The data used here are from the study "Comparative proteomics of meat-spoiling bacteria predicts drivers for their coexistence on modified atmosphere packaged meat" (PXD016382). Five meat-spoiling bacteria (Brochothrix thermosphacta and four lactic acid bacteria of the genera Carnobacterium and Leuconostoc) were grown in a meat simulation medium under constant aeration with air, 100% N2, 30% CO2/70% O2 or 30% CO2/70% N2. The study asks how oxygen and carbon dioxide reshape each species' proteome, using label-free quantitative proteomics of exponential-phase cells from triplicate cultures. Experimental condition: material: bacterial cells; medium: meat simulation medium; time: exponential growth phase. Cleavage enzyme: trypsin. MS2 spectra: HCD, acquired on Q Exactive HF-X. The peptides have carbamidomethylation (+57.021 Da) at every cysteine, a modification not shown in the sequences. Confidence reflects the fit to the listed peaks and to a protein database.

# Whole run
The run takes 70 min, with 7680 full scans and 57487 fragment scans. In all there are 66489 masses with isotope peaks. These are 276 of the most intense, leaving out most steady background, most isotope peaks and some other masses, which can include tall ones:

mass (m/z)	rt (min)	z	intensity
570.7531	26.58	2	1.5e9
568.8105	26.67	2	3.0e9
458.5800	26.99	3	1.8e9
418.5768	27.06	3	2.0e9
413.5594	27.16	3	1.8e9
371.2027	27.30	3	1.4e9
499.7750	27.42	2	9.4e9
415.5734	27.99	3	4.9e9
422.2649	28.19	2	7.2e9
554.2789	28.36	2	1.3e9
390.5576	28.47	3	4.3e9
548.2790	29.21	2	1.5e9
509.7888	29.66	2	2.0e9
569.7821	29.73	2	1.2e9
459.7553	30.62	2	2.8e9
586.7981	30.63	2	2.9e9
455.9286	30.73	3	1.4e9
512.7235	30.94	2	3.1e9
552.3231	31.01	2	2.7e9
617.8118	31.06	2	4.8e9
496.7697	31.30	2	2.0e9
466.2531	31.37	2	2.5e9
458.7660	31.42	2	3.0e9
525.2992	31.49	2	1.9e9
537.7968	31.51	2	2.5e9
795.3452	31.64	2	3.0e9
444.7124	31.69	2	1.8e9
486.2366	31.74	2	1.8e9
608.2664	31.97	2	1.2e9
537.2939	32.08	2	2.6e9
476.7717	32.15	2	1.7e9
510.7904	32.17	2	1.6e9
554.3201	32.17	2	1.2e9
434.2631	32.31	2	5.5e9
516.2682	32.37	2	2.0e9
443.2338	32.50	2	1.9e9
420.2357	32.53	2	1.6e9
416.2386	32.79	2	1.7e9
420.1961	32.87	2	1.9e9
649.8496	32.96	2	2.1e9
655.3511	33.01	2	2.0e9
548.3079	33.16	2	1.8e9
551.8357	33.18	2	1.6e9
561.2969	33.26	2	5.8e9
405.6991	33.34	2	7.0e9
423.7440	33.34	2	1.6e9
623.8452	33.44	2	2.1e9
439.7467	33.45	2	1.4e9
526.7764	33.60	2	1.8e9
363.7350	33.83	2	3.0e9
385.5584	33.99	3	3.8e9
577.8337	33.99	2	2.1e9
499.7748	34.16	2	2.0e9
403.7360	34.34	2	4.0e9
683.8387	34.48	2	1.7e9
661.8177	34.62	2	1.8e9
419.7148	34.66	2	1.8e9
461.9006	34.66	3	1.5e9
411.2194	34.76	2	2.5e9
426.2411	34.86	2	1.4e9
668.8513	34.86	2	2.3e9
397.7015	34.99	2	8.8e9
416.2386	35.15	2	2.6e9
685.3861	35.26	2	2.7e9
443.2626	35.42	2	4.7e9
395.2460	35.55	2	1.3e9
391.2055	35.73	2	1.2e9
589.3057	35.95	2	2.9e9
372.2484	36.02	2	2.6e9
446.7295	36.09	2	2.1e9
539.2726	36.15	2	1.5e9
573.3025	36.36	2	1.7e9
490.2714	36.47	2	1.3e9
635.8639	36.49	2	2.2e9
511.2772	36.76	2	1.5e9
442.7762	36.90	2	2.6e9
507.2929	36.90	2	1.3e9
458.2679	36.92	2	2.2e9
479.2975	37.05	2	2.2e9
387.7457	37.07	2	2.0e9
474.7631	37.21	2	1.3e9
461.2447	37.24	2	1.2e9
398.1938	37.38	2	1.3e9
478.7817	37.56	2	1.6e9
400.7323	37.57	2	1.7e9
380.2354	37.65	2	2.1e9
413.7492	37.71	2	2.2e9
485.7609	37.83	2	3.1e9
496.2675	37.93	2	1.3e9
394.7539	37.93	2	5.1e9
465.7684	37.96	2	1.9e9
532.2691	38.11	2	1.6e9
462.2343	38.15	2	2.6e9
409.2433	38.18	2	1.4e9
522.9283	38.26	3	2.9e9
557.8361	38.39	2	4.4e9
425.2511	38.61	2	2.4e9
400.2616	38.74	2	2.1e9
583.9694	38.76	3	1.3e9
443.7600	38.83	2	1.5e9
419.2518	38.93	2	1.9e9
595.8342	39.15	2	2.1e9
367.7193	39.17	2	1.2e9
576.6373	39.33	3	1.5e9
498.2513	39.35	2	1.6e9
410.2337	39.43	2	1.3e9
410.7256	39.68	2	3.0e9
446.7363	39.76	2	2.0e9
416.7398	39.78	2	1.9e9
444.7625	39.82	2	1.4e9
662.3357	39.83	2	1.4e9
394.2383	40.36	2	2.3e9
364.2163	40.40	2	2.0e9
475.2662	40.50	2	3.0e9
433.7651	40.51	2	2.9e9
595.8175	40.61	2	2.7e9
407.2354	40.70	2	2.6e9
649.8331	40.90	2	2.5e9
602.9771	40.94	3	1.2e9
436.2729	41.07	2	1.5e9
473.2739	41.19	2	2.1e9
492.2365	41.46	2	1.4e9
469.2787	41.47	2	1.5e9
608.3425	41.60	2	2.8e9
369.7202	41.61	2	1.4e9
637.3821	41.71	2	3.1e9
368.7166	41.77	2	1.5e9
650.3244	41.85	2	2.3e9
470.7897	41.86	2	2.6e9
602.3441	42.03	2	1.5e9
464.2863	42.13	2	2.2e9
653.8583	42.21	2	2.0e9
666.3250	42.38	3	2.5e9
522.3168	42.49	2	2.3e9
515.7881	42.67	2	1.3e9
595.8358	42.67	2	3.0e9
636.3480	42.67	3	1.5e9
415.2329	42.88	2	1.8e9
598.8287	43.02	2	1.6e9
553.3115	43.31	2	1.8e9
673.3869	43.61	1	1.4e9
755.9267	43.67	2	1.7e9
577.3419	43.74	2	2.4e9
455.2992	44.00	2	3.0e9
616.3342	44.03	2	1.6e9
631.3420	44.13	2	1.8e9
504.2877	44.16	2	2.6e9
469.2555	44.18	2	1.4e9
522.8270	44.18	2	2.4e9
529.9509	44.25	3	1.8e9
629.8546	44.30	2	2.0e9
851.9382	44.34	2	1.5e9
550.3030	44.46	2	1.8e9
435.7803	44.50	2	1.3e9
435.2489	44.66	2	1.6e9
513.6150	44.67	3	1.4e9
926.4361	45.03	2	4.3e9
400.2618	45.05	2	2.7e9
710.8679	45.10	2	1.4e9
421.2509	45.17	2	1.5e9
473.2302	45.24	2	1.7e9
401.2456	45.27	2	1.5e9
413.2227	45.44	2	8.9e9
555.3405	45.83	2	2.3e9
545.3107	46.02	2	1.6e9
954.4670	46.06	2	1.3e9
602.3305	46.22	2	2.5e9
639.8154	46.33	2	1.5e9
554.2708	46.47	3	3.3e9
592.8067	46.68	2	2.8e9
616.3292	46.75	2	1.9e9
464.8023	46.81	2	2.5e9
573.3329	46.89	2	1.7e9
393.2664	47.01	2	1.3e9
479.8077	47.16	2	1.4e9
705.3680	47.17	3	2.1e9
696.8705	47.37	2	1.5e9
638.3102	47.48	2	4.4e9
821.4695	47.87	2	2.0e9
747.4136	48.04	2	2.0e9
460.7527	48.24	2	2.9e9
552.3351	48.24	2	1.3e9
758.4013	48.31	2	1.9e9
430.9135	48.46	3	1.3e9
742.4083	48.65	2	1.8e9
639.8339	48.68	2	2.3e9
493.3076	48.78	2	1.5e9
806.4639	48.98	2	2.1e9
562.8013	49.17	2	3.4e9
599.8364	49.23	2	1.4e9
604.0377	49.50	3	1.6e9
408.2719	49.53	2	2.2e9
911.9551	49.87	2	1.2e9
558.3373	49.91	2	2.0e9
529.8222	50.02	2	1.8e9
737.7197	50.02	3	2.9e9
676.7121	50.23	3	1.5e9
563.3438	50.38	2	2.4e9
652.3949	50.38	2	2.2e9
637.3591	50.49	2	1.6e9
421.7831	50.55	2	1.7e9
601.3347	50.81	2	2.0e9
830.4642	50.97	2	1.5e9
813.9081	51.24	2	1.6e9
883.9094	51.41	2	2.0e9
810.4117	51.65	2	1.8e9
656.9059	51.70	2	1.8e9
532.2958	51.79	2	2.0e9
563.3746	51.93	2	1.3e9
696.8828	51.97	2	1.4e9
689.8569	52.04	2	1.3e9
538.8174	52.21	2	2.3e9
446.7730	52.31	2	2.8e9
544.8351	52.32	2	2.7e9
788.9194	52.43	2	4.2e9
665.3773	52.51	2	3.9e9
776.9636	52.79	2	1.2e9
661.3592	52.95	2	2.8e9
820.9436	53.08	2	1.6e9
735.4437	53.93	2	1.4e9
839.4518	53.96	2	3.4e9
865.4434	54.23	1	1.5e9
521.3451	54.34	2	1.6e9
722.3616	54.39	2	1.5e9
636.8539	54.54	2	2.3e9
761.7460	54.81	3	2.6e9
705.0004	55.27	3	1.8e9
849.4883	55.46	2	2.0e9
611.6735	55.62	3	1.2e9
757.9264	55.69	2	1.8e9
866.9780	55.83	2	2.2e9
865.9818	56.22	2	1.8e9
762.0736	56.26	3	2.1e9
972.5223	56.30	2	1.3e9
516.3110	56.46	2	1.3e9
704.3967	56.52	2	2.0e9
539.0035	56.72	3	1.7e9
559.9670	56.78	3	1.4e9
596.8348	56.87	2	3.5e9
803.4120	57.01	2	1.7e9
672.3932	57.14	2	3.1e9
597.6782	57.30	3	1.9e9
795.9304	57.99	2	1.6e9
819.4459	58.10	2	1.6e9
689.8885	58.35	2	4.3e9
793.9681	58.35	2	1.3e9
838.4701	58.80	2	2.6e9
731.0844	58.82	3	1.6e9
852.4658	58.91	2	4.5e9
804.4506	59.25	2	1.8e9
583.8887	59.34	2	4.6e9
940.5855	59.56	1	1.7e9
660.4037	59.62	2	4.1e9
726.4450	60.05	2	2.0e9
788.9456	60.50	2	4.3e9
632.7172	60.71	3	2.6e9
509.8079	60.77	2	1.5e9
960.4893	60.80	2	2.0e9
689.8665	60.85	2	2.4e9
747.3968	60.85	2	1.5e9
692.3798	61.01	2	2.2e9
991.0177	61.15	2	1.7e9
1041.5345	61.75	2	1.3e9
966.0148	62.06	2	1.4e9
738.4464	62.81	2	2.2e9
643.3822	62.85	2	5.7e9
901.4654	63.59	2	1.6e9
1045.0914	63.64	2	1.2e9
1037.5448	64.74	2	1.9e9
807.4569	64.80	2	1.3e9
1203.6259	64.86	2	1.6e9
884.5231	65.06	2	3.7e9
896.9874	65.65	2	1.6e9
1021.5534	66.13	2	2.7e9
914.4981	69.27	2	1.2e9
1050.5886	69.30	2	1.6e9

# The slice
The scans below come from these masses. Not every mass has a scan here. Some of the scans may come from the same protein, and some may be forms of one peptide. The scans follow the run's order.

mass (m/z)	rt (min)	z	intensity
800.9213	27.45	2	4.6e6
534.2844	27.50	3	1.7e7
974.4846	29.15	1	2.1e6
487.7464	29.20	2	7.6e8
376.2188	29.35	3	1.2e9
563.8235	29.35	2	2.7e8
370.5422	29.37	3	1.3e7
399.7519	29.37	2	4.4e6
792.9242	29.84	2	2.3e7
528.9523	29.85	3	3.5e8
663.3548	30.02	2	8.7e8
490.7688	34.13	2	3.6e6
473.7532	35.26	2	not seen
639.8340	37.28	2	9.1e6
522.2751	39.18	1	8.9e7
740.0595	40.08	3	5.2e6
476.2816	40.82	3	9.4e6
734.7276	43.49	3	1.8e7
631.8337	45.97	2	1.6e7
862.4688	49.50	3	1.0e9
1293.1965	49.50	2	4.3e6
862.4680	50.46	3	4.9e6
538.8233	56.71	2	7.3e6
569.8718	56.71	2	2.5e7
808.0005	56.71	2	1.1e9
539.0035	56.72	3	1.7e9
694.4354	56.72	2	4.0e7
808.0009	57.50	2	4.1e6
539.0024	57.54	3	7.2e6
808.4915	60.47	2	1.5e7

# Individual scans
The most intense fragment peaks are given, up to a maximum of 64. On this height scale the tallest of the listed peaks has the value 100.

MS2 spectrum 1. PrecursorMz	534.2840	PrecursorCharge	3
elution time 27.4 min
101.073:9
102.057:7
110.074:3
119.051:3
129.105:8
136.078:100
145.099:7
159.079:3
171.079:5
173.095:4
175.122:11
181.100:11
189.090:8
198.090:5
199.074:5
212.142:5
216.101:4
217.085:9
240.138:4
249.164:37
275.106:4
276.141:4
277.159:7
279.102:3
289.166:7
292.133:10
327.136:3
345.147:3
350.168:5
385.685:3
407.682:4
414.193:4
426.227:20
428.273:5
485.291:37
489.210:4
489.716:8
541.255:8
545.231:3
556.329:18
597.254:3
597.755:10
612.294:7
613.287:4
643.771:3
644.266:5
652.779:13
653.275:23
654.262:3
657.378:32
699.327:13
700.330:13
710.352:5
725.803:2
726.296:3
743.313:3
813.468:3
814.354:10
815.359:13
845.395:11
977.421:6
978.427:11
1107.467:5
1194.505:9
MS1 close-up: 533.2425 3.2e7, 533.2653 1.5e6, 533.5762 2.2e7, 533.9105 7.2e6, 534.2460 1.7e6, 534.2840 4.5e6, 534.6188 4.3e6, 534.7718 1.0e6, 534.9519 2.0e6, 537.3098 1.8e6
Proposed sequence: M(+15.99)KPAAEGSGVTAGGPVR
Match confidence: 90%
From: Small ribosomal subunit protein uS5 (rpsE, A0A1D2L5F4)
Peaks accounted for: 102.057: imm. E, 175.122: y1, 212.142: b2-CH4SO, 276.141: b2, 385.685: b8-H2O++, 414.193: b9-H2O++, 426.227: b4-H2O, 485.291: y5, 556.329: y6, 657.378: y7, 813.468: y9, 845.395: b9

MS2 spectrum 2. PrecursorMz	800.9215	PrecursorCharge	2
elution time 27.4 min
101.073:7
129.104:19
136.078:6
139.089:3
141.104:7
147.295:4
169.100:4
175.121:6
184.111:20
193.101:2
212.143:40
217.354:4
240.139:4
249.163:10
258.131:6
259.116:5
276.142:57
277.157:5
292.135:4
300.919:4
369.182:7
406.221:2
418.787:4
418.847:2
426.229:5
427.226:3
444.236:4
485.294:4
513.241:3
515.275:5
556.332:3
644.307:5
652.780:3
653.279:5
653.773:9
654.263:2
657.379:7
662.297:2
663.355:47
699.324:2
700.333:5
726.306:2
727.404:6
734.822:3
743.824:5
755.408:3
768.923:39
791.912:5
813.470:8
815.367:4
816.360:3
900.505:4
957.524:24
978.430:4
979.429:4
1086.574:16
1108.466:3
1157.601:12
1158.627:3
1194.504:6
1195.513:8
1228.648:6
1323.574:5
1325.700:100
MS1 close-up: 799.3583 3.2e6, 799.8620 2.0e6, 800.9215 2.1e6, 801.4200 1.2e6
The same neutral mass as scan 1, at another charge and at about the same time. Shared peaks include that scan's b2, y1, y5, y6, y7 and y9.
Proposed sequence: M(+15.99)KPAAEGSGVTAGGPVR
Match confidence: 99%
From: Small ribosomal subunit protein uS5 (rpsE, A0A1D2L5F4)
Peaks accounted for: 141.104: int PA-CO, 169.100: int PA, 175.121: y1, 212.143: b2-CH4SO, 240.139: int PAA, 258.131: b2-H2O, 259.116: b2-NH3, 276.142: b2, 369.182: int PAAE, 426.229: b4-H2O, 444.236: b4, 485.294: y5, 513.241: int PAAEGS, 515.275: b5, 556.332: y6, 657.379: y7, 663.355: y15++, 727.404: y16++, 768.923: parent-CH4SO++, 791.912: parent-H2O++, 813.470: y9, 900.505: y10, 957.524: y11, 1086.574: y12, 1157.601: y13, 1228.648: y14, 1325.700: y15

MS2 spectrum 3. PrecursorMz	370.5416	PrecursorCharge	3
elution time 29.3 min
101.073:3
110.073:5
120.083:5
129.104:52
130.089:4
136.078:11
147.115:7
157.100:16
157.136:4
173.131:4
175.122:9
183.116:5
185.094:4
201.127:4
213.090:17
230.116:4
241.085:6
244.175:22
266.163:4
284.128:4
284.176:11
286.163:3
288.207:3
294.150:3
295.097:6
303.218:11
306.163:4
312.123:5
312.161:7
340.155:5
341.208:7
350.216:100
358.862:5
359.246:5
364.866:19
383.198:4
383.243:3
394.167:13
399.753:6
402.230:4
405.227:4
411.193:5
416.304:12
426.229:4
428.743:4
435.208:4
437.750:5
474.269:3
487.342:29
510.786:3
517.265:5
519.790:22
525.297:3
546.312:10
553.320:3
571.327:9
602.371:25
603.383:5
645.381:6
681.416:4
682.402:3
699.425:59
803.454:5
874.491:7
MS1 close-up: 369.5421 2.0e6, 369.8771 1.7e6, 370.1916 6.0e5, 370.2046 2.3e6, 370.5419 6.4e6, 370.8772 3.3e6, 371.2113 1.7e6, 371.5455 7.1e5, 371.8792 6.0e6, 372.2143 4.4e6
Proposed sequence: AQ(-17.03)EVPDAIRK
Match confidence: 75%
Close rivals: other [25%]
From: Small ribosomal subunit protein uS5 (rpsE, A0A1D2L5F4), if the peptide is right
Peaks accounted for: 129.104: y1-H2O, 130.089: y1-NH3, 147.115: y1, 185.094: int PD-CO, 213.090: int PD, 241.085: int Q(-17.03)E, 244.175: y4++, 284.128: a3, 295.097: b3-NH3, 303.218: y2, 312.123: b3, 312.161: int VPD, 340.155: int Q(-17.03)EV, 341.208: y6-H2O++, 350.216: y6++, 364.866: parent-NH3+++, 383.198: a4, 394.167: b4-NH3, 399.753: y7++, 411.193: b4, 416.304: y3, 487.342: y4, 510.786: y9-H2O++, 519.790: y9++, 553.320: int PDAIR, 602.371: y5, 681.416: y6-H2O, 682.402: y6-NH3, 699.425: y6

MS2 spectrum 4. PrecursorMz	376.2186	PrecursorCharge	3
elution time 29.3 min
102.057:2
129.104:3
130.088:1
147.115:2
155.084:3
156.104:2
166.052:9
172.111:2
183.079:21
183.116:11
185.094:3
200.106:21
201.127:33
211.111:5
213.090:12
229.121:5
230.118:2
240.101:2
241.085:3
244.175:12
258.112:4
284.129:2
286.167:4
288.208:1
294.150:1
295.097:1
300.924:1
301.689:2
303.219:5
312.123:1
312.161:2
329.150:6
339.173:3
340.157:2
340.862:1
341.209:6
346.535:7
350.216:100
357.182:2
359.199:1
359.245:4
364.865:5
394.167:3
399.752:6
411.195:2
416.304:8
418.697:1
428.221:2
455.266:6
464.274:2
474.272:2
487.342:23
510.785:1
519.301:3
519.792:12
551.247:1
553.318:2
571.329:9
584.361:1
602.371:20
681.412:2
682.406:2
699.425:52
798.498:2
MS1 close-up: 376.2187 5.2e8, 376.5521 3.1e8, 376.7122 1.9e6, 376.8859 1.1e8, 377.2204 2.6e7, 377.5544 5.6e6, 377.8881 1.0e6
Proposed sequence: AQEVPDAIRK
Match confidence: 99%
From: Small ribosomal subunit protein uS5 (rpsE, A0A1D2L5F4)
Peaks accounted for: 102.057: imm. E, 129.104: y1-H2O, 130.088: y1-NH3, 147.115: y1, 172.111: a2, 183.079: b2-NH3, 185.094: int PD-CO, 200.106: b2, 201.127: int EV-CO, 211.111: int EV-H2O, 213.090: int PD, 229.121: int EV, 230.118: int QE-CO, 240.101: int QE-H2O, 244.175: y4++, 258.112: int QE, 284.129: int PDA, 301.689: y5++, 303.219: y2, 312.123: b3-NH3, 312.161: int VPD, 329.150: b3, 339.173: int QEV-H2O, 341.209: y6-H2O++, 350.216: y6++, 357.182: int QEV, 399.752: y7++, 411.195: b4-NH3, 416.304: y3, 428.221: b4, 455.266: y8-H2O++, 464.274: y8++, 487.342: y4, 519.301: y9-H2O++, 519.792: y9-NH3++, 553.318: int PDAIR, 584.361: y5-H2O, 602.371: y5, 681.412: y6-H2O, 699.425: y6, 798.498: y7

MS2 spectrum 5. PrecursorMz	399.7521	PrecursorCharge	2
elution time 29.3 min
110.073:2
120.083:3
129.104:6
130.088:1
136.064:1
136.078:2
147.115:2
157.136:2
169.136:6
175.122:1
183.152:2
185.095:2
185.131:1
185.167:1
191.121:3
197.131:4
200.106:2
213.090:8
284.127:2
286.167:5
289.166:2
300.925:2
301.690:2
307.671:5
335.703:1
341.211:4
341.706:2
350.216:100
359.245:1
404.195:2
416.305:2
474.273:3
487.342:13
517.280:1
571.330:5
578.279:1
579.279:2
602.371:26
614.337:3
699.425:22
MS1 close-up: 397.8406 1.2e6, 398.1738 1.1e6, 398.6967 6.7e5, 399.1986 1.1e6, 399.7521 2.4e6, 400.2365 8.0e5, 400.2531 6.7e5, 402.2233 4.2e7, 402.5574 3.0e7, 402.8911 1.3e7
Relative to scan 4, the neutral mass is about 328.14 Da lighter. The two peak together, so the shorter may have broken off the longer in the ion source. The peaks in common include that scan's y1, y3, y4, y5, y5++, y6 and y6++.
Proposed sequence: VPDAIRK
Match confidence: 99%
From: Small ribosomal subunit protein uS5 (rpsE, A0A1D2L5F4)
Peaks accounted for: 129.104: y1-H2O, 130.088: y1-NH3, 147.115: y1, 157.136: int AI-CO, 169.136: a2, 185.095: int PD-CO, 185.131: int AI, 197.131: b2, 213.090: int PD, 284.127: int PDA, 301.690: y5++, 341.211: y6-H2O++, 341.706: y6-NH3++, 350.216: y6++, 416.305: y3, 487.342: y4, 602.371: y5, 699.425: y6

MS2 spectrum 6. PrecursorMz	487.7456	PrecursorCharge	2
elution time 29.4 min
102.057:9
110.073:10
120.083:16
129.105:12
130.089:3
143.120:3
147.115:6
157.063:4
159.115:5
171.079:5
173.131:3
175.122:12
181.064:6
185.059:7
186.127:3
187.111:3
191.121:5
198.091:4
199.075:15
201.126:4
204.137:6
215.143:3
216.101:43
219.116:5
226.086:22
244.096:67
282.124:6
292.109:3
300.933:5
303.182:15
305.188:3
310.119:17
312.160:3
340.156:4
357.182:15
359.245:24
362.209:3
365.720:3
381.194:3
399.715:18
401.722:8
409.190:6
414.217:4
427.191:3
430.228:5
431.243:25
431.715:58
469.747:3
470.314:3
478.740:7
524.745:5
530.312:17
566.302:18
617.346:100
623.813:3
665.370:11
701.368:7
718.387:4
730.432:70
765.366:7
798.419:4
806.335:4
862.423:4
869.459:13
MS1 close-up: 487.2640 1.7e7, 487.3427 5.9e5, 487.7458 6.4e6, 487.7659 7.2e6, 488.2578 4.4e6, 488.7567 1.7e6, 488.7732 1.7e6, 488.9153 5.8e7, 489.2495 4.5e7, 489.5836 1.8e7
Proposed sequence: N(+0.98)GHVGFGTGK
Match confidence: 98%
From: Small ribosomal subunit protein uS5 (rpsE, A0A1D2L5F4)
Peaks accounted for: 110.073: imm. H, 120.083: imm. F, 129.105: y1-H2O, 130.089: y1-NH3, 147.115: y1, 186.127: y2-H2O, 187.111: y2-NH3, 204.137: y2, 282.124: a3, 292.109: b3-H2O, 305.188: y3, 310.119: b3, 362.209: y4, 381.194: a4, 401.722: y8++, 409.190: b4, 430.228: y9++, 478.740: parent-H2O++, 566.302: y6, 665.370: y7

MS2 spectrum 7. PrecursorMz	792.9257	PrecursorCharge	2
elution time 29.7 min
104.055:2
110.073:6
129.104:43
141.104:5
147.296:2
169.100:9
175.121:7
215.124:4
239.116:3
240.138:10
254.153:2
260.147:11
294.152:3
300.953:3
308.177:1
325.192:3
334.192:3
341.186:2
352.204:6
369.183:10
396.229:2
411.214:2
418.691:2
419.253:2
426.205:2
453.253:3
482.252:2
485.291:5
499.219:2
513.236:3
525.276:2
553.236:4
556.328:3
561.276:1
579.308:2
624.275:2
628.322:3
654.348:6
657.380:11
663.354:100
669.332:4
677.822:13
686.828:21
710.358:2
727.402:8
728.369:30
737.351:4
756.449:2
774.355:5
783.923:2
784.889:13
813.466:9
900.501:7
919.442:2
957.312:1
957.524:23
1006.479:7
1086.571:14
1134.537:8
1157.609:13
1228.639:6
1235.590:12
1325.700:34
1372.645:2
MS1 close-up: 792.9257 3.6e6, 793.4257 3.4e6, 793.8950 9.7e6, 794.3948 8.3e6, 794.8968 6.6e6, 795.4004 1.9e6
Against scan 2, the neutral mass is about 15.99 Da lighter. The peaks in common include scan 2's y10, y11, y12, y13, y14, y15, y15++ and y16++. Shifted by that mass: scan 2's b2 to 260.147.
Proposed sequence: MKPAAEGSGVTAGGPVR
Match confidence: 99%
From: Small ribosomal subunit protein uS5 (rpsE, A0A1D2L5F4)
Peaks accounted for: 104.055: imm. M, 141.104: int PA-CO, 169.100: int PA, 175.121: y1, 240.138: int PAA, 254.153: int GPV, 260.147: b2, 369.183: int PAAE, 411.214: b4-NH3, 426.205: int PAAEG, 482.252: b5-NH3, 485.291: y5, 513.236: int PAAEGS, 556.328: y6, 579.308: y13++, 628.322: b6, 654.348: y15-H2O++, 657.380: y7, 663.354: y15++, 727.402: y16++, 756.449: y8, 783.923: parent-H2O++, 813.466: y9, 900.501: y10, 957.524: y11, 1086.571: y12, 1157.609: y13, 1228.639: y14, 1325.700: y15

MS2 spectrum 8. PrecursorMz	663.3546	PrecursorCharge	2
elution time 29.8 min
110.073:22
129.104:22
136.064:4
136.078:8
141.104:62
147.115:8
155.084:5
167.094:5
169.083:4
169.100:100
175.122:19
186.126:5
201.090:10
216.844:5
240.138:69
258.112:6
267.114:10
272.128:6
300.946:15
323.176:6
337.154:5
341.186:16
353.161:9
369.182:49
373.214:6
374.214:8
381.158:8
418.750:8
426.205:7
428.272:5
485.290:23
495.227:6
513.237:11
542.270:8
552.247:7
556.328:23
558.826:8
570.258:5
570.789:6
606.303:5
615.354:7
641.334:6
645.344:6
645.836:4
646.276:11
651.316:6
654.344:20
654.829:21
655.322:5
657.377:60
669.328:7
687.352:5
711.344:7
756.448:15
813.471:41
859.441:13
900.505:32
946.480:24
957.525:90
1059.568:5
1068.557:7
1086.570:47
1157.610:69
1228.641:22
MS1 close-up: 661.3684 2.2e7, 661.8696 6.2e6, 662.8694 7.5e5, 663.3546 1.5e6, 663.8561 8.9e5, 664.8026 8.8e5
Against scan 7, the neutral mass is about 259.14 Da lighter. Shared peaks include that scan's y7, y8, y9, y10, y11, y12, y13 and y14. Shifted by that mass: scan 7's b6 to 369.182 (b4 here).
Proposed sequence: PAAEGSGVTAGGPVR
Match confidence: 99%
From: Small ribosomal subunit protein uS5 (rpsE, A0A1D2L5F4)
Peaks accounted for: 141.104: a2, 155.084: int GP, 169.100: b2, 175.122: y1, 201.090: int AE, 240.138: b3, 258.112: int AEG, 272.128: int AAE, 341.186: a4, 369.182: b4, 426.205: b5, 428.272: y4, 485.290: y5, 495.227: b6-H2O, 513.237: b6, 552.247: b7-H2O, 556.328: y6, 570.258: b7, 570.789: y13-NH3++, 641.334: a8, 651.316: b8-H2O, 654.344: parent-H2O++, 657.377: y7, 669.328: b8, 756.448: y8, 813.471: y9, 900.505: y10, 957.525: y11, 1068.557: y12-H2O, 1086.570: y12, 1157.610: y13, 1228.641: y14

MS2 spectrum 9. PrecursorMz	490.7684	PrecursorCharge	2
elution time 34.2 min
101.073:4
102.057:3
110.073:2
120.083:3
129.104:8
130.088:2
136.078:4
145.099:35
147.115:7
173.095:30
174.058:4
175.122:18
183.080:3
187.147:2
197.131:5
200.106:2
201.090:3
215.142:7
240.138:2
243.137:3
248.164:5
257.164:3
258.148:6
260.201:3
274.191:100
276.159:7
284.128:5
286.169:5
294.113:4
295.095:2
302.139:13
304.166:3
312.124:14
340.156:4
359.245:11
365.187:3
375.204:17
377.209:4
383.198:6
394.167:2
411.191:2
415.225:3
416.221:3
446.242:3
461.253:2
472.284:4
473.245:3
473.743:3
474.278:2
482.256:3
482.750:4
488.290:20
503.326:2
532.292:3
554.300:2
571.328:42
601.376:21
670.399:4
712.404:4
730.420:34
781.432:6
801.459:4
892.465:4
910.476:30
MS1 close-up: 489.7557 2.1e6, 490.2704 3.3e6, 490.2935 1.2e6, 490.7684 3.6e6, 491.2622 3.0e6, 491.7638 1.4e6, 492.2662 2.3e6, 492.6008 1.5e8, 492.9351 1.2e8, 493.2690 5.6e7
Proposed sequence: AQE(-18.01)VPDAIR
Match confidence: 90%
From: Small ribosomal subunit protein uS5 (rpsE, A0A1D2L5F4)
Peaks accounted for: 101.073: imm. Q, 175.122: y1, 183.080: b2-NH3, 200.106: b2, 286.169: y5++, 294.113: b3-NH3, 359.245: y3, 446.242: y8-H2O++, 474.278: y4, 482.256: parent-NH3++, 554.300: y5-NH3, 571.328: y5, 670.399: y6, 781.432: y7, 892.465: y8-NH3

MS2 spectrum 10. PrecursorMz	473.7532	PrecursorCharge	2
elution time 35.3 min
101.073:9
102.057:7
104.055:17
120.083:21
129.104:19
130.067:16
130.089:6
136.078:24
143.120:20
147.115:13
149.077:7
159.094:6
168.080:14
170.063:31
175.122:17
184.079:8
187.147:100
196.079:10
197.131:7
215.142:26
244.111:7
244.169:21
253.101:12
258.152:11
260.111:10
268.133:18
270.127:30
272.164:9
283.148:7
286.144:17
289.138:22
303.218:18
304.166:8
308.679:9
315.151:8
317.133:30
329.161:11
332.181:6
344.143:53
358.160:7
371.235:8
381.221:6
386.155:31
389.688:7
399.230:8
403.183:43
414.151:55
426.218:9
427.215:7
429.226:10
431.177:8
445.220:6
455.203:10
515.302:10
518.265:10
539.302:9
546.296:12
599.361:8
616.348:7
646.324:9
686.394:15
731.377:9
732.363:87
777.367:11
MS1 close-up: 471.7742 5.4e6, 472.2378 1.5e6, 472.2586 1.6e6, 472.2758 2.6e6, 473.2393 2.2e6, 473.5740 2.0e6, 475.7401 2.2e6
Proposed sequence: TLGELEER
Match confidence: 95%
From: Small ribosomal subunit protein uS5 (rpsE, A0A1D2L5F4)
Peaks accounted for: 102.057: imm. E, 175.122: y1, 187.147: a2, 197.131: b2-H2O, 215.142: b2, 244.169: a3, 272.164: b3, 304.166: y2, 546.296: y4, 732.363: y6

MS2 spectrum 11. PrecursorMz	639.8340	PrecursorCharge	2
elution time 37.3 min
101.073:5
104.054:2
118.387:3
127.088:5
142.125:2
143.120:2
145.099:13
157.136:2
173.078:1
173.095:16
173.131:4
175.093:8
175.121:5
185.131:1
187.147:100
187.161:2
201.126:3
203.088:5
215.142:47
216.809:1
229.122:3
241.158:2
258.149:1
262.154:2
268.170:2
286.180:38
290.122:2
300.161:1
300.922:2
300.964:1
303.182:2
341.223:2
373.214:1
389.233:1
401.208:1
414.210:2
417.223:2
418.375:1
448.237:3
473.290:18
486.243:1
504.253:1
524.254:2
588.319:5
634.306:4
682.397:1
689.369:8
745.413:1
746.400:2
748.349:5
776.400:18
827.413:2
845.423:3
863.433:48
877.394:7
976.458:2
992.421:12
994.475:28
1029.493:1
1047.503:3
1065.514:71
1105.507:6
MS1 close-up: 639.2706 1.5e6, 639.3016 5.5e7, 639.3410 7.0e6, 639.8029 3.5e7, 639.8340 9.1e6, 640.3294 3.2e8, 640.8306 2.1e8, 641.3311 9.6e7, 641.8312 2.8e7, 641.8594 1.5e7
Proposed sequence: no reliable match

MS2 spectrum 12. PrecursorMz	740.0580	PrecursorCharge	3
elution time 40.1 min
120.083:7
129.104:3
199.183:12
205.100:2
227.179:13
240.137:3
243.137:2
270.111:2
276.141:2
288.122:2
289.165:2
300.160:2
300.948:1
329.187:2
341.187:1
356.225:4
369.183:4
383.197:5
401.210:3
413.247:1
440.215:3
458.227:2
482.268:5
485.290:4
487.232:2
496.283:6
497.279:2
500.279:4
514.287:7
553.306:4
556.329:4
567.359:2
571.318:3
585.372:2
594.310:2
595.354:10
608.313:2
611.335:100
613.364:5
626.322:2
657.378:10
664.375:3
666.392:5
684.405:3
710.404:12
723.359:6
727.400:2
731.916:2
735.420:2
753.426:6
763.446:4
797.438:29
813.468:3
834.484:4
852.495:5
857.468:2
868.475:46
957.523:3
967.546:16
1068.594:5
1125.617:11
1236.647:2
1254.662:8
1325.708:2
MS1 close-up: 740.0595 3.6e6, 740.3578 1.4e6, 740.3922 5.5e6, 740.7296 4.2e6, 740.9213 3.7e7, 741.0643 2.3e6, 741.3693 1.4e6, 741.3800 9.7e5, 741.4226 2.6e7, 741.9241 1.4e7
Compared with scan 1, this peptide measures about 617.32 Da heavier. Recurring here: scan 1's y5, y6, y7 and y9.
Proposed sequence: FGGGSVLM(+15.99)KPAAEGSGVTAGGPVR
Match confidence: 90%
From: Small ribosomal subunit protein uS5 (rpsE, A0A1D2L5F4)
Peaks accounted for: 120.083: imm. F, 205.100: b2, 329.187: y7++, 485.290: y5, 487.232: b6-H2O, 556.329: y6, 657.378: y7, 723.359: b16-NH3++, 727.400: y16++, 813.468: y9, 857.468: y18++, 957.523: y11, 1068.594: b12-CH4SO, 1254.662: b14-CH4SO, 1325.708: y15

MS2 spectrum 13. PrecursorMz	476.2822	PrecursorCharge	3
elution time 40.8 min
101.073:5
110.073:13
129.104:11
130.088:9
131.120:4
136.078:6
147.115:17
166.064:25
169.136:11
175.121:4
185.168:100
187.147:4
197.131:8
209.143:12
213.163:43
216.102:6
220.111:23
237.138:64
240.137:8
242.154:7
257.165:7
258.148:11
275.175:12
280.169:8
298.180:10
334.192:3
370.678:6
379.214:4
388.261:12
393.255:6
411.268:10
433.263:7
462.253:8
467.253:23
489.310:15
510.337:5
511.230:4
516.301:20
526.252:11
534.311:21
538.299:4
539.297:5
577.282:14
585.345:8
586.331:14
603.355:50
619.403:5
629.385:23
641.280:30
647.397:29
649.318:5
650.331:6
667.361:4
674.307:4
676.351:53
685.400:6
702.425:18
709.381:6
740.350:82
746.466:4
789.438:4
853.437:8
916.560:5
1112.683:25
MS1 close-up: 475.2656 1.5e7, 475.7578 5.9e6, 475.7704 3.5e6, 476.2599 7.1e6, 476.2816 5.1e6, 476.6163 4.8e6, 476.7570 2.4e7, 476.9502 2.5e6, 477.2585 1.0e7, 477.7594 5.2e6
Proposed sequence: EKGVTLGRPVENK
Match confidence: 25%
Close rivals: other [75%]
From: Resolvase (CKN69_00650, A0A2R7ZYS6, Carnobacterium divergens), if the peptide is right
Peaks accounted for: 129.104: y1-H2O, 130.088: y1-NH3, 147.115: y1, 240.137: b2-H2O, 258.148: b2, 334.192: b7-H2O++, 433.263: y12+++, 585.345: y11++, 586.331: y5, 685.400: b7
Likely co-fragmented peptide: VIVDM(+15.99)FGR, charge 2, m/z 476.76; its peaks: 175.121: y1, 213.163: b2, 379.214: y3, 526.252: y4, 641.280: y5, 740.350: y6, 853.437: y7

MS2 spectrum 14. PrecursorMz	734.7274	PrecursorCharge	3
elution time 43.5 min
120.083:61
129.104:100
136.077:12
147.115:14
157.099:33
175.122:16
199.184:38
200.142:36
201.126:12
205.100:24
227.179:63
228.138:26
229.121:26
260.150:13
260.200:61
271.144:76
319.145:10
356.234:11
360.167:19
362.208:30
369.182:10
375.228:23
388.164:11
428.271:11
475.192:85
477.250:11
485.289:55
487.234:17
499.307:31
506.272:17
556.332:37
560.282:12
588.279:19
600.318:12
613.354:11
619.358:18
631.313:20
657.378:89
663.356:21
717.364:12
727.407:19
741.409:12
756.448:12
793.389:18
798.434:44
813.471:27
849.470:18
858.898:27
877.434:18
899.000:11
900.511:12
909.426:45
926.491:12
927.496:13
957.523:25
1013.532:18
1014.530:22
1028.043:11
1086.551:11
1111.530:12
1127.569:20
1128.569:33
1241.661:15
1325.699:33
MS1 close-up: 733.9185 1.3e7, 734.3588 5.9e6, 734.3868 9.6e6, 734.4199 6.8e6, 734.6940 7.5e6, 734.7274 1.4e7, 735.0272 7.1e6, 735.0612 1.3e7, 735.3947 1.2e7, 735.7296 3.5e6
Compared with scan 12, the neutral mass is about 15.99 Da lighter. Recurring here: that scan's b2, y5, y6, y7, y9, y11, y15 and y16++. Moved by the same mass, divided by the ion's charge: scan 12's y18++ to 849.470.
Proposed sequence: FGGGSVLMKPAAEGSGVTAGGPVR
Match confidence: 99%
From: Small ribosomal subunit protein uS5 (rpsE, A0A1D2L5F4)
Peaks accounted for: 120.083: imm. F, 175.122: y1, 205.100: b2, 319.145: b4, 369.182: int PAAE, 388.164: b5-H2O, 428.271: y4, 485.289: y5, 487.234: b6-H2O, 556.332: y6, 600.318: b7-H2O, 657.378: y7, 663.356: y15++, 727.407: y16++, 756.448: y8, 813.471: y9, 849.470: y18++, 899.000: y19++, 900.511: y10, 957.523: y11, 1014.530: b23++, 1028.043: y23++, 1325.699: y15

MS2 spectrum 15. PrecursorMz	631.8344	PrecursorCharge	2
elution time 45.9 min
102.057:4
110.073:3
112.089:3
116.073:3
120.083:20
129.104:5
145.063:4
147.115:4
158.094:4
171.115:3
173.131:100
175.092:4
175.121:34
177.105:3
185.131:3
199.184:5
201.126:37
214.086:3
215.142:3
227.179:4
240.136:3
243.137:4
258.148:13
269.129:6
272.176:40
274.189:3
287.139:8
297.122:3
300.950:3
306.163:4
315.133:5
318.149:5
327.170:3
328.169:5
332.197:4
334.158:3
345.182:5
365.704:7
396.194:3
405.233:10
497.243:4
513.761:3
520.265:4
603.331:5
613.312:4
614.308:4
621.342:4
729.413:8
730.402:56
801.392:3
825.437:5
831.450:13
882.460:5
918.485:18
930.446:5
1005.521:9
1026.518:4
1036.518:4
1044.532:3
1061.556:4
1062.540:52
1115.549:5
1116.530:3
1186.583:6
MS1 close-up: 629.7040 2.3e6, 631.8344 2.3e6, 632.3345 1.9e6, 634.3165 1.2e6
Proposed sequence: SLGSSTPIN(+0.98)MVR
Match confidence: 99%
From: Small ribosomal subunit protein uS5 (rpsE, A0A1D2L5F4)
Peaks accounted for: 112.089: imm. R-NH3, 145.063: int GS, 158.094: y1-NH3, 171.115: int LG, 173.131: a2, 175.121: y1, 201.126: b2, 240.136: b3-H2O, 258.148: b3, 274.189: y2, 327.170: b4-H2O, 345.182: b4, 365.704: y6++, 405.233: y3, 520.265: y4, 730.402: y6, 831.450: y7, 918.485: y8, 1005.521: y9, 1044.532: y10-H2O, 1062.540: y10

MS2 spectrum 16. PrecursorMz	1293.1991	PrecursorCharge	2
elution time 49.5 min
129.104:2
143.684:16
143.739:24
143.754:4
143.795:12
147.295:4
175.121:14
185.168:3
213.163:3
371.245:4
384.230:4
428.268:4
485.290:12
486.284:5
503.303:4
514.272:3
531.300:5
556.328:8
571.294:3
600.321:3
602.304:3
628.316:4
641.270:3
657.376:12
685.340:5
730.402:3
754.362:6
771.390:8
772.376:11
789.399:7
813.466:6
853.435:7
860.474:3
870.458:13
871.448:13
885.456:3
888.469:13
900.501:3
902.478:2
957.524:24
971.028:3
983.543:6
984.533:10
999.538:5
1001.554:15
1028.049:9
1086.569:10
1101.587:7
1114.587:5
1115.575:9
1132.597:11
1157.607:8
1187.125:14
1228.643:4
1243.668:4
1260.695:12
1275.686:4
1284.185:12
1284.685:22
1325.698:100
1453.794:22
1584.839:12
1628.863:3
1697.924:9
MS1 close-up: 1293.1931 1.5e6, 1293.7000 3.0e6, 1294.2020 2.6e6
Relative to scan 14, this peptide measures about 383.22 Da heavier. Shared peaks include scan 14's y5, y6, y7, y9, y10, y11, y15 and y23++.
Proposed sequence: VLGNFGGGSVLMKPAAEGSGVTAGGPVR
Match confidence: 99%
From: Small ribosomal subunit protein uS5 (rpsE, A0A1D2L5F4)
Peaks accounted for: 175.121: y1, 185.168: a2, 213.163: b2, 371.245: y3, 384.230: b4, 428.268: y4, 485.290: y5, 503.303: a5, 514.272: b5-NH3, 531.300: b5, 556.328: y6, 571.294: b6-NH3, 628.316: b7-NH3, 657.376: y7, 685.340: b8-NH3, 771.390: b9-H2O, 772.376: b9-NH3, 789.399: b9, 813.466: y9, 860.474: a10, 870.458: b10-H2O, 871.448: b10-NH3, 888.469: b10, 900.501: y10, 957.524: y11, 971.028: y21++, 983.543: b11-H2O, 984.533: b11-NH3, 999.538: y22++, 1001.554: b11, 1028.049: y23++, 1086.569: y12, 1101.587: y24++, 1114.587: b12-H2O, 1115.575: b12-NH3, 1132.597: b12, 1157.607: y13, 1187.125: y26++, 1228.643: y14, 1243.668: y27++, 1260.695: b13, 1284.185: parent-H2O++, 1284.685: parent-NH3++, 1325.698: y15, 1453.794: y16, 1584.839: y17, 1628.863: b17, 1697.924: y18

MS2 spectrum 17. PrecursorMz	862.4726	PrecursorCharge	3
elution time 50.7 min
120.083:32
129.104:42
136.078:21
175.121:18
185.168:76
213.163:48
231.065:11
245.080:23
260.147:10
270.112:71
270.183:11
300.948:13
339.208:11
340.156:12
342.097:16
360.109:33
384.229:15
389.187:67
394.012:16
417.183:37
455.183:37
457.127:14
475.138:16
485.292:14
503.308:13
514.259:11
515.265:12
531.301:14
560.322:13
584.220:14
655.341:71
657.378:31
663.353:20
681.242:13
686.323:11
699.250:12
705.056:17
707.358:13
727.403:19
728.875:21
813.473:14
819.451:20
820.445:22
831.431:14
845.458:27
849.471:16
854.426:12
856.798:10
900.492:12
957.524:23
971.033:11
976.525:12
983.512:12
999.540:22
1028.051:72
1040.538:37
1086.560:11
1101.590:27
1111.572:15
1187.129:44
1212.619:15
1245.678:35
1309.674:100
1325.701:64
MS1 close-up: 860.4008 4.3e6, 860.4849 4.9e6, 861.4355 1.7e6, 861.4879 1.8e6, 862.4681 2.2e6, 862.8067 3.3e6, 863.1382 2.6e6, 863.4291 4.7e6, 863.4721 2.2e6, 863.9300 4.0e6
The same neutral mass as scan 16, in a different charge state. Shared peaks include scan 16's y11, y12, y15, y21++, y22++, y23++, y24++ and y26++.
Proposed sequence: VLGNFGGGSVLMKPAAEGSGVTAGGPVR
Match confidence: 90%
From: Small ribosomal subunit protein uS5 (rpsE, A0A1D2L5F4)
Peaks accounted for: 120.083: imm. F, 175.121: y1, 185.168: a2, 213.163: b2, 270.183: b3, 384.229: b4, 485.292: y5, 503.308: a5, 531.301: b5, 657.378: y7, 663.353: y15++, 727.403: y16++, 813.473: y9, 849.471: y18++, 856.798: parent-NH3+++, 957.524: y11, 971.033: y21++, 999.540: y22++, 1028.051: y23++, 1086.560: y12, 1101.590: y24++, 1187.129: y26++, 1325.701: y15

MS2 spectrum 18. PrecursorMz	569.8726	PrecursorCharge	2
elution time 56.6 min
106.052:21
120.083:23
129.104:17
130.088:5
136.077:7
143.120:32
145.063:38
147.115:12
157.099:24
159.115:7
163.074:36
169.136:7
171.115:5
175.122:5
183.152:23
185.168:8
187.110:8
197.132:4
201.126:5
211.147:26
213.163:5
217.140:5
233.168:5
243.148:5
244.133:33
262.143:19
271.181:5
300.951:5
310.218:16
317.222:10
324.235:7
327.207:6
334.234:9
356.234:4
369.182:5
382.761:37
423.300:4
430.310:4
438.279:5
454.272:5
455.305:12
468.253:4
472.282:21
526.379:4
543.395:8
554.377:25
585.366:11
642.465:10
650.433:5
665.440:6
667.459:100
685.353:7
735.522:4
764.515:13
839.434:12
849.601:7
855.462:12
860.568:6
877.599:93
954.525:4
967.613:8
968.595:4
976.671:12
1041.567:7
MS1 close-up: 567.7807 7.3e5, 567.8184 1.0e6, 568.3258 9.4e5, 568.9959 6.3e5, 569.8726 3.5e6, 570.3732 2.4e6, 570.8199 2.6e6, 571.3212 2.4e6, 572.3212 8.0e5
Proposed sequence: KNLVVLPIVGS
Match confidence: 99%
From: Small ribosomal subunit protein uS5 (rpsE, A0A1D2L5F4)
Peaks accounted for: 106.052: y1, 129.104: int VG-CO, 145.063: y2-H2O, 157.099: int VG, 163.074: y2, 183.152: int LP-CO, 185.168: int LV-CO, 211.147: int LP, 213.163: int LV, 243.148: b2, 244.133: y3-H2O, 262.143: y3, 310.218: int VLP, 324.235: int LPI, 327.207: int NLV, 334.234: b6++, 356.234: b3, 382.761: b7++, 423.300: int VLPI, 438.279: b4-NH3, 454.272: y5-H2O, 455.305: b4, 472.282: y5, 526.379: a5, 554.377: b5, 585.366: y6, 650.433: b6-NH3, 667.459: b6, 764.515: b7, 849.601: a8, 860.568: b8-NH3, 877.599: b8, 976.671: b9

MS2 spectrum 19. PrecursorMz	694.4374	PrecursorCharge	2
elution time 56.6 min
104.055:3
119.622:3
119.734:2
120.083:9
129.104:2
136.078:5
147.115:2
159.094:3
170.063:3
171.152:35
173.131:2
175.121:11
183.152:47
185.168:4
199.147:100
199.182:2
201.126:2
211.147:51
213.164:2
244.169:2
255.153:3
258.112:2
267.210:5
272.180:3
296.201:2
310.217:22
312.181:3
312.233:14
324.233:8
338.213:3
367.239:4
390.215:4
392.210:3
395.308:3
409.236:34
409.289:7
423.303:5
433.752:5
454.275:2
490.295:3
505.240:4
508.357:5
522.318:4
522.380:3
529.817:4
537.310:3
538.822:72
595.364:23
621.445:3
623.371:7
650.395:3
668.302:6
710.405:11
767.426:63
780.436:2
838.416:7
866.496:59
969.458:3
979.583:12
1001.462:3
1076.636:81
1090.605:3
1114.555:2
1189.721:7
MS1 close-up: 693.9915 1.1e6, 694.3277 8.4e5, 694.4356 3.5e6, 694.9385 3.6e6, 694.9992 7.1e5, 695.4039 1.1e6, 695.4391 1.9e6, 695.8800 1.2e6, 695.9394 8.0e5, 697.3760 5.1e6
Proposed sequence: VVLPIVGSTIPHR
Match confidence: 99%
From: Small ribosomal subunit protein uS5 (rpsE, A0A1D2L5F4)
Peaks accounted for: 171.152: a2, 175.121: y1, 183.152: int LP-CO, 185.168: int VL-CO, 199.147: b2, 211.147: int LP, 213.164: int VL, 310.217: int VLP, 312.181: y2, 312.233: b3, 324.233: int LPI, 367.239: int PIVG, 392.210: y3-NH3, 409.236: y3, 409.289: b4, 423.303: int VLPI, 433.752: y8++, 454.275: int PIVGS, 490.295: y9++, 522.318: y4, 529.817: y10-H2O++, 538.822: y10++, 595.364: y11++, 621.445: b6, 623.371: y5, 710.405: y6, 767.426: y7, 866.496: y8, 979.583: y9, 1076.636: y10, 1189.721: y11

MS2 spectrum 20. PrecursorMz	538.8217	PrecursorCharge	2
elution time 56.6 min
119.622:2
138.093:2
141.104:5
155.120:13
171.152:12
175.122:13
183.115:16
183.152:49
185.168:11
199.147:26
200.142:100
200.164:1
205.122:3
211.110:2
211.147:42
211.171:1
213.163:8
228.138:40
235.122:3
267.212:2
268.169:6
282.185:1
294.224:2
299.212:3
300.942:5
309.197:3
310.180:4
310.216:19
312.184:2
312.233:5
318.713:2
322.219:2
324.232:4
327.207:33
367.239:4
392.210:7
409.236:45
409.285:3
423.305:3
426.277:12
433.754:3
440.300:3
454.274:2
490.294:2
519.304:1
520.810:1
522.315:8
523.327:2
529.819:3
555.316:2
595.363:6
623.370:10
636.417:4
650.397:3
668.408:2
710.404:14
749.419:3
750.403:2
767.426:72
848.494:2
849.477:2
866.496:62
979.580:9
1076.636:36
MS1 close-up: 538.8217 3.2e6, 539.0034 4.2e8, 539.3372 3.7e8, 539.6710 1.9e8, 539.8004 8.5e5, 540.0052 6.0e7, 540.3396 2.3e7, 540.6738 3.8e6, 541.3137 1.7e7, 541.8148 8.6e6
Compared with scan 19, the neutral mass is about 311.23 Da lighter. The two peak together, so the shorter may have broken off the longer in the ion source. The peaks in common include scan 19's y3, y5, y6, y7, y8, y8++, y9 and y9++. Shifted by that mass: that scan's b6 to 310.216 (b3 here).
Proposed sequence: PIVGSTIPHR
Match confidence: 99%
From: Small ribosomal subunit protein uS5 (rpsE, A0A1D2L5F4)
Peaks accounted for: 175.122: y1, 183.152: a2, 185.168: int IV-CO, 211.147: b2, 213.163: int IV, 235.122: int PH, 310.216: b3, 312.184: y2, 367.239: b4, 392.210: y3-NH3, 409.236: y3, 426.277: a5, 433.754: y8++, 454.274: b5, 490.294: y9++, 529.819: parent-H2O++, 555.316: b6, 623.370: y5, 650.397: b7-H2O, 668.408: b7, 710.404: y6, 749.419: y7-H2O, 750.403: y7-NH3, 767.426: y7, 849.477: y8-NH3, 866.496: y8, 979.580: y9, 1076.636: parent

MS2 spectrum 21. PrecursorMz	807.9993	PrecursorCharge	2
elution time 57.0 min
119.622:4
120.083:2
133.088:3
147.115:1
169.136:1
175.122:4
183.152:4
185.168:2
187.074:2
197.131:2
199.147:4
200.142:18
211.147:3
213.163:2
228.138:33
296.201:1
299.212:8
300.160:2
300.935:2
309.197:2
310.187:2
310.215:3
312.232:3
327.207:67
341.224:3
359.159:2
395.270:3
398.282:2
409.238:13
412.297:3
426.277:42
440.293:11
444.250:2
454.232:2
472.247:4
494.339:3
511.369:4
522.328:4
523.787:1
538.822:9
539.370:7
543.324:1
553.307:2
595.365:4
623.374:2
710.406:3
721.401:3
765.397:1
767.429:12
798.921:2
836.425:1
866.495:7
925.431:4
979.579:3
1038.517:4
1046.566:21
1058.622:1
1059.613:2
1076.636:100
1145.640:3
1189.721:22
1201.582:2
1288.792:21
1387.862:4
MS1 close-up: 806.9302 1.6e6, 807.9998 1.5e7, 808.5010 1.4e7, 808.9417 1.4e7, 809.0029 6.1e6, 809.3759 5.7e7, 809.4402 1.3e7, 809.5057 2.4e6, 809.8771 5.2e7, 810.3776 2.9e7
Compared with scan 19, this peptide measures about 227.12 Da heavier. The two peak together, so the shorter may have broken off the longer in the ion source. Recurring here: scan 19's y6, y7, y8, y9, y10, y10++, y11 and y11++. Shifted by that mass: that scan's b2 to 426.277 (b4 here).
Proposed sequence: NLVVLPIVGSTIPHR
Match confidence: 99%
From: Small ribosomal subunit protein uS5 (rpsE, A0A1D2L5F4)
Peaks accounted for: 175.122: y1, 183.152: int LP-CO, 185.168: int LV-CO, 199.147: int VV, 200.142: a2, 211.147: int LP, 213.163: int LV, 228.138: b2, 299.212: a3, 309.197: b3-H2O, 310.215: int VLP, 312.232: int LVV, 327.207: b3, 398.282: a4, 409.238: y3, 426.277: b4, 538.822: y10++, 595.365: y11++, 623.374: y5, 710.406: y6, 767.429: y7, 866.495: y8, 979.579: y9, 1058.622: y10-H2O, 1059.613: y10-NH3, 1076.636: y10, 1189.721: y11, 1288.792: y12, 1387.862: y13
Likely co-fragmented peptide: ATEGLVPIDGLEQFK, charge 2, m/z 808.94; its peaks: 147.115: y1, 359.159: b4, 472.247: b5, 721.401: y6, 836.425: y7, 1046.566: y9, 1145.640: y10

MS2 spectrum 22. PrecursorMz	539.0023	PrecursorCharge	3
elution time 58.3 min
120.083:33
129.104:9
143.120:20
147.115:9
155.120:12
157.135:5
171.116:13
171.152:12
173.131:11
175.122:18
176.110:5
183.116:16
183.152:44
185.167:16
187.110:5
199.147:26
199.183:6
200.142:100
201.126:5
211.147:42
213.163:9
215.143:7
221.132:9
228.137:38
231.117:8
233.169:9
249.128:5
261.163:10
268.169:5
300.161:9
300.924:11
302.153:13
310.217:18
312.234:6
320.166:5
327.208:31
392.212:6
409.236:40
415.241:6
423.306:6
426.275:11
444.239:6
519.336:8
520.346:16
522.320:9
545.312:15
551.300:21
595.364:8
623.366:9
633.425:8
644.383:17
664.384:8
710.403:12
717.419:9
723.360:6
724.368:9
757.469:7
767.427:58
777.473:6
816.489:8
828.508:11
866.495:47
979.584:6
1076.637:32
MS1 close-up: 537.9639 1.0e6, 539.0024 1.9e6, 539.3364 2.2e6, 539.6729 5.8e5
The same neutral mass as scan 21, in a different charge state. Recurring here: that scan's y3, y5, y6, y7, y8, y9, y10 and y11++.
Proposed sequence: NLVVLPIVGSTIPHR
Match confidence: 99%
From: Small ribosomal subunit protein uS5 (rpsE, A0A1D2L5F4)
Peaks accounted for: 171.152: int VV-CO, 175.122: y1, 183.152: int LP-CO, 185.167: int LV-CO, 199.147: int VV, 200.142: a2, 211.147: int LP, 213.163: int LV, 215.143: int TI, 228.137: b2, 310.217: int VLP, 312.234: int LVV, 327.208: b3, 392.212: y3-NH3, 409.236: y3, 426.275: b4, 522.320: y4, 595.364: y11++, 623.366: y5, 710.403: y6, 767.427: y7, 866.495: y8, 979.584: y9, 1076.637: y10

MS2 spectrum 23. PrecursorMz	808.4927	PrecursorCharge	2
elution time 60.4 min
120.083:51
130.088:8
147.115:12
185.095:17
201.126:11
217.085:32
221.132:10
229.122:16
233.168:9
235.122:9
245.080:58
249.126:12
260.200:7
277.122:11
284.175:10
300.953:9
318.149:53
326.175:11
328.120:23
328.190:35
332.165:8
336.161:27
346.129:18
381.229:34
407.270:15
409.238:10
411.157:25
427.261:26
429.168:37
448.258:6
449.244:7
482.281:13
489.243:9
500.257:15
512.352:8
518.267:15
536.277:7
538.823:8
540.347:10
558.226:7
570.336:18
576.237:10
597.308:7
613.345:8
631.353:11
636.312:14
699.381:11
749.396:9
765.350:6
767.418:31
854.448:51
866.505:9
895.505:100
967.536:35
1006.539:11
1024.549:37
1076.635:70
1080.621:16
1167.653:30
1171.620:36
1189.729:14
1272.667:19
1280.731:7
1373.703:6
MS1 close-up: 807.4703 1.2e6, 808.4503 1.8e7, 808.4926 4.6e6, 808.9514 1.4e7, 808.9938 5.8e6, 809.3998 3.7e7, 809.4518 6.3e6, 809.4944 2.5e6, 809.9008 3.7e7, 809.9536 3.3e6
Relative to scan 22, this peptide measures about 0.99 Da heavier. The peaks in common include scan 22's y3, y7, y8 and y10. Shifted by that mass: that scan's b2 to 229.122, b3 to 328.190, b4 to 427.261.
Proposed sequence: N(+0.98)LVVLPIVGSTIPHR
Match confidence: 70%
Close rivals: other [30%]
From: Small ribosomal subunit protein uS5 (rpsE, A0A1D2L5F4), if the peptide is right
Peaks accounted for: 201.126: a2, 229.122: b2, 328.190: b3, 409.238: y3, 427.261: b4, 512.352: a5, 538.823: y10++, 540.347: b5, 767.418: y7, 866.505: y8, 1076.635: y10, 1189.729: y11

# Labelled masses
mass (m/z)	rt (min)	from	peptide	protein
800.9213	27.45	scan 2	M(+15.99)KPAAEGSGVTAGGPVR	rpsE
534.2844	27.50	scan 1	M(+15.99)KPAAEGSGVTAGGPVR	rpsE
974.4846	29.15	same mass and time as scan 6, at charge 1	N(+0.98)GHVGFGTGK	rpsE
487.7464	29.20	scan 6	N(+0.98)GHVGFGTGK	rpsE
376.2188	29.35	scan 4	AQEVPDAIRK	rpsE
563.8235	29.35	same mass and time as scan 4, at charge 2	AQEVPDAIRK	rpsE
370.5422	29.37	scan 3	AQ(-17.03)EVPDAIRK (uncertain)	rpsE, if the peptide is right
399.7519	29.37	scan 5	VPDAIRK	rpsE
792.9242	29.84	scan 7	MKPAAEGSGVTAGGPVR	rpsE
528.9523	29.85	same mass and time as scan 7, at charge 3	MKPAAEGSGVTAGGPVR	rpsE
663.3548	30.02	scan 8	PAAEGSGVTAGGPVR	rpsE
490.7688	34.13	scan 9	AQE(-18.01)VPDAIR	rpsE
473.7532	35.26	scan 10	TLGELEER	rpsE
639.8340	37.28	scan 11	not assigned	-
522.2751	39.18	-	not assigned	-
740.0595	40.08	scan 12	FGGGSVLM(+15.99)KPAAEGSGVTAGGPVR	rpsE
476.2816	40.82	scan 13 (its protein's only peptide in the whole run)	EKGVTLGRPVENK (only a guess)	Resolvase (A0A2R7ZYS6), if the peptide is right (rests on one peptide)
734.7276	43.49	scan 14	FGGGSVLMKPAAEGSGVTAGGPVR	rpsE
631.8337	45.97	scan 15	SLGSSTPIN(+0.98)MVR	rpsE
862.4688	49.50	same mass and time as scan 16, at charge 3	VLGNFGGGSVLMKPAAEGSGVTAGGPVR	rpsE
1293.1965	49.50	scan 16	VLGNFGGGSVLMKPAAEGSGVTAGGPVR	rpsE
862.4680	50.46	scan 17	VLGNFGGGSVLMKPAAEGSGVTAGGPVR	rpsE
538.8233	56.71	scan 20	PIVGSTIPHR	rpsE
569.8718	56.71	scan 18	KNLVVLPIVGS	rpsE
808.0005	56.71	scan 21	NLVVLPIVGSTIPHR	rpsE
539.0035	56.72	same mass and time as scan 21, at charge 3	NLVVLPIVGSTIPHR	rpsE
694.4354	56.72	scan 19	VVLPIVGSTIPHR	rpsE
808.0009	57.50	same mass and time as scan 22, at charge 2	NLVVLPIVGSTIPHR	rpsE
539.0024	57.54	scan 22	NLVVLPIVGSTIPHR	rpsE
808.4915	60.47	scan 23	N(+0.98)LVVLPIVGSTIPHR (uncertain)	rpsE, if the peptide is right

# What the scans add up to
- Scans 1, 2, 4, 5, 6, 7, 8, 9, 10, 12, 14, 15, 16, 17, 18, 19, 20, 21 and 22: 14 peptides of Small ribosomal subunit protein uS5 (rpsE, A0A1D2L5F4). These scans cover residues 8-15, 44-63, 70-113 and 128-139 of its 167 residues. Scans 3 and 23 may belong here too.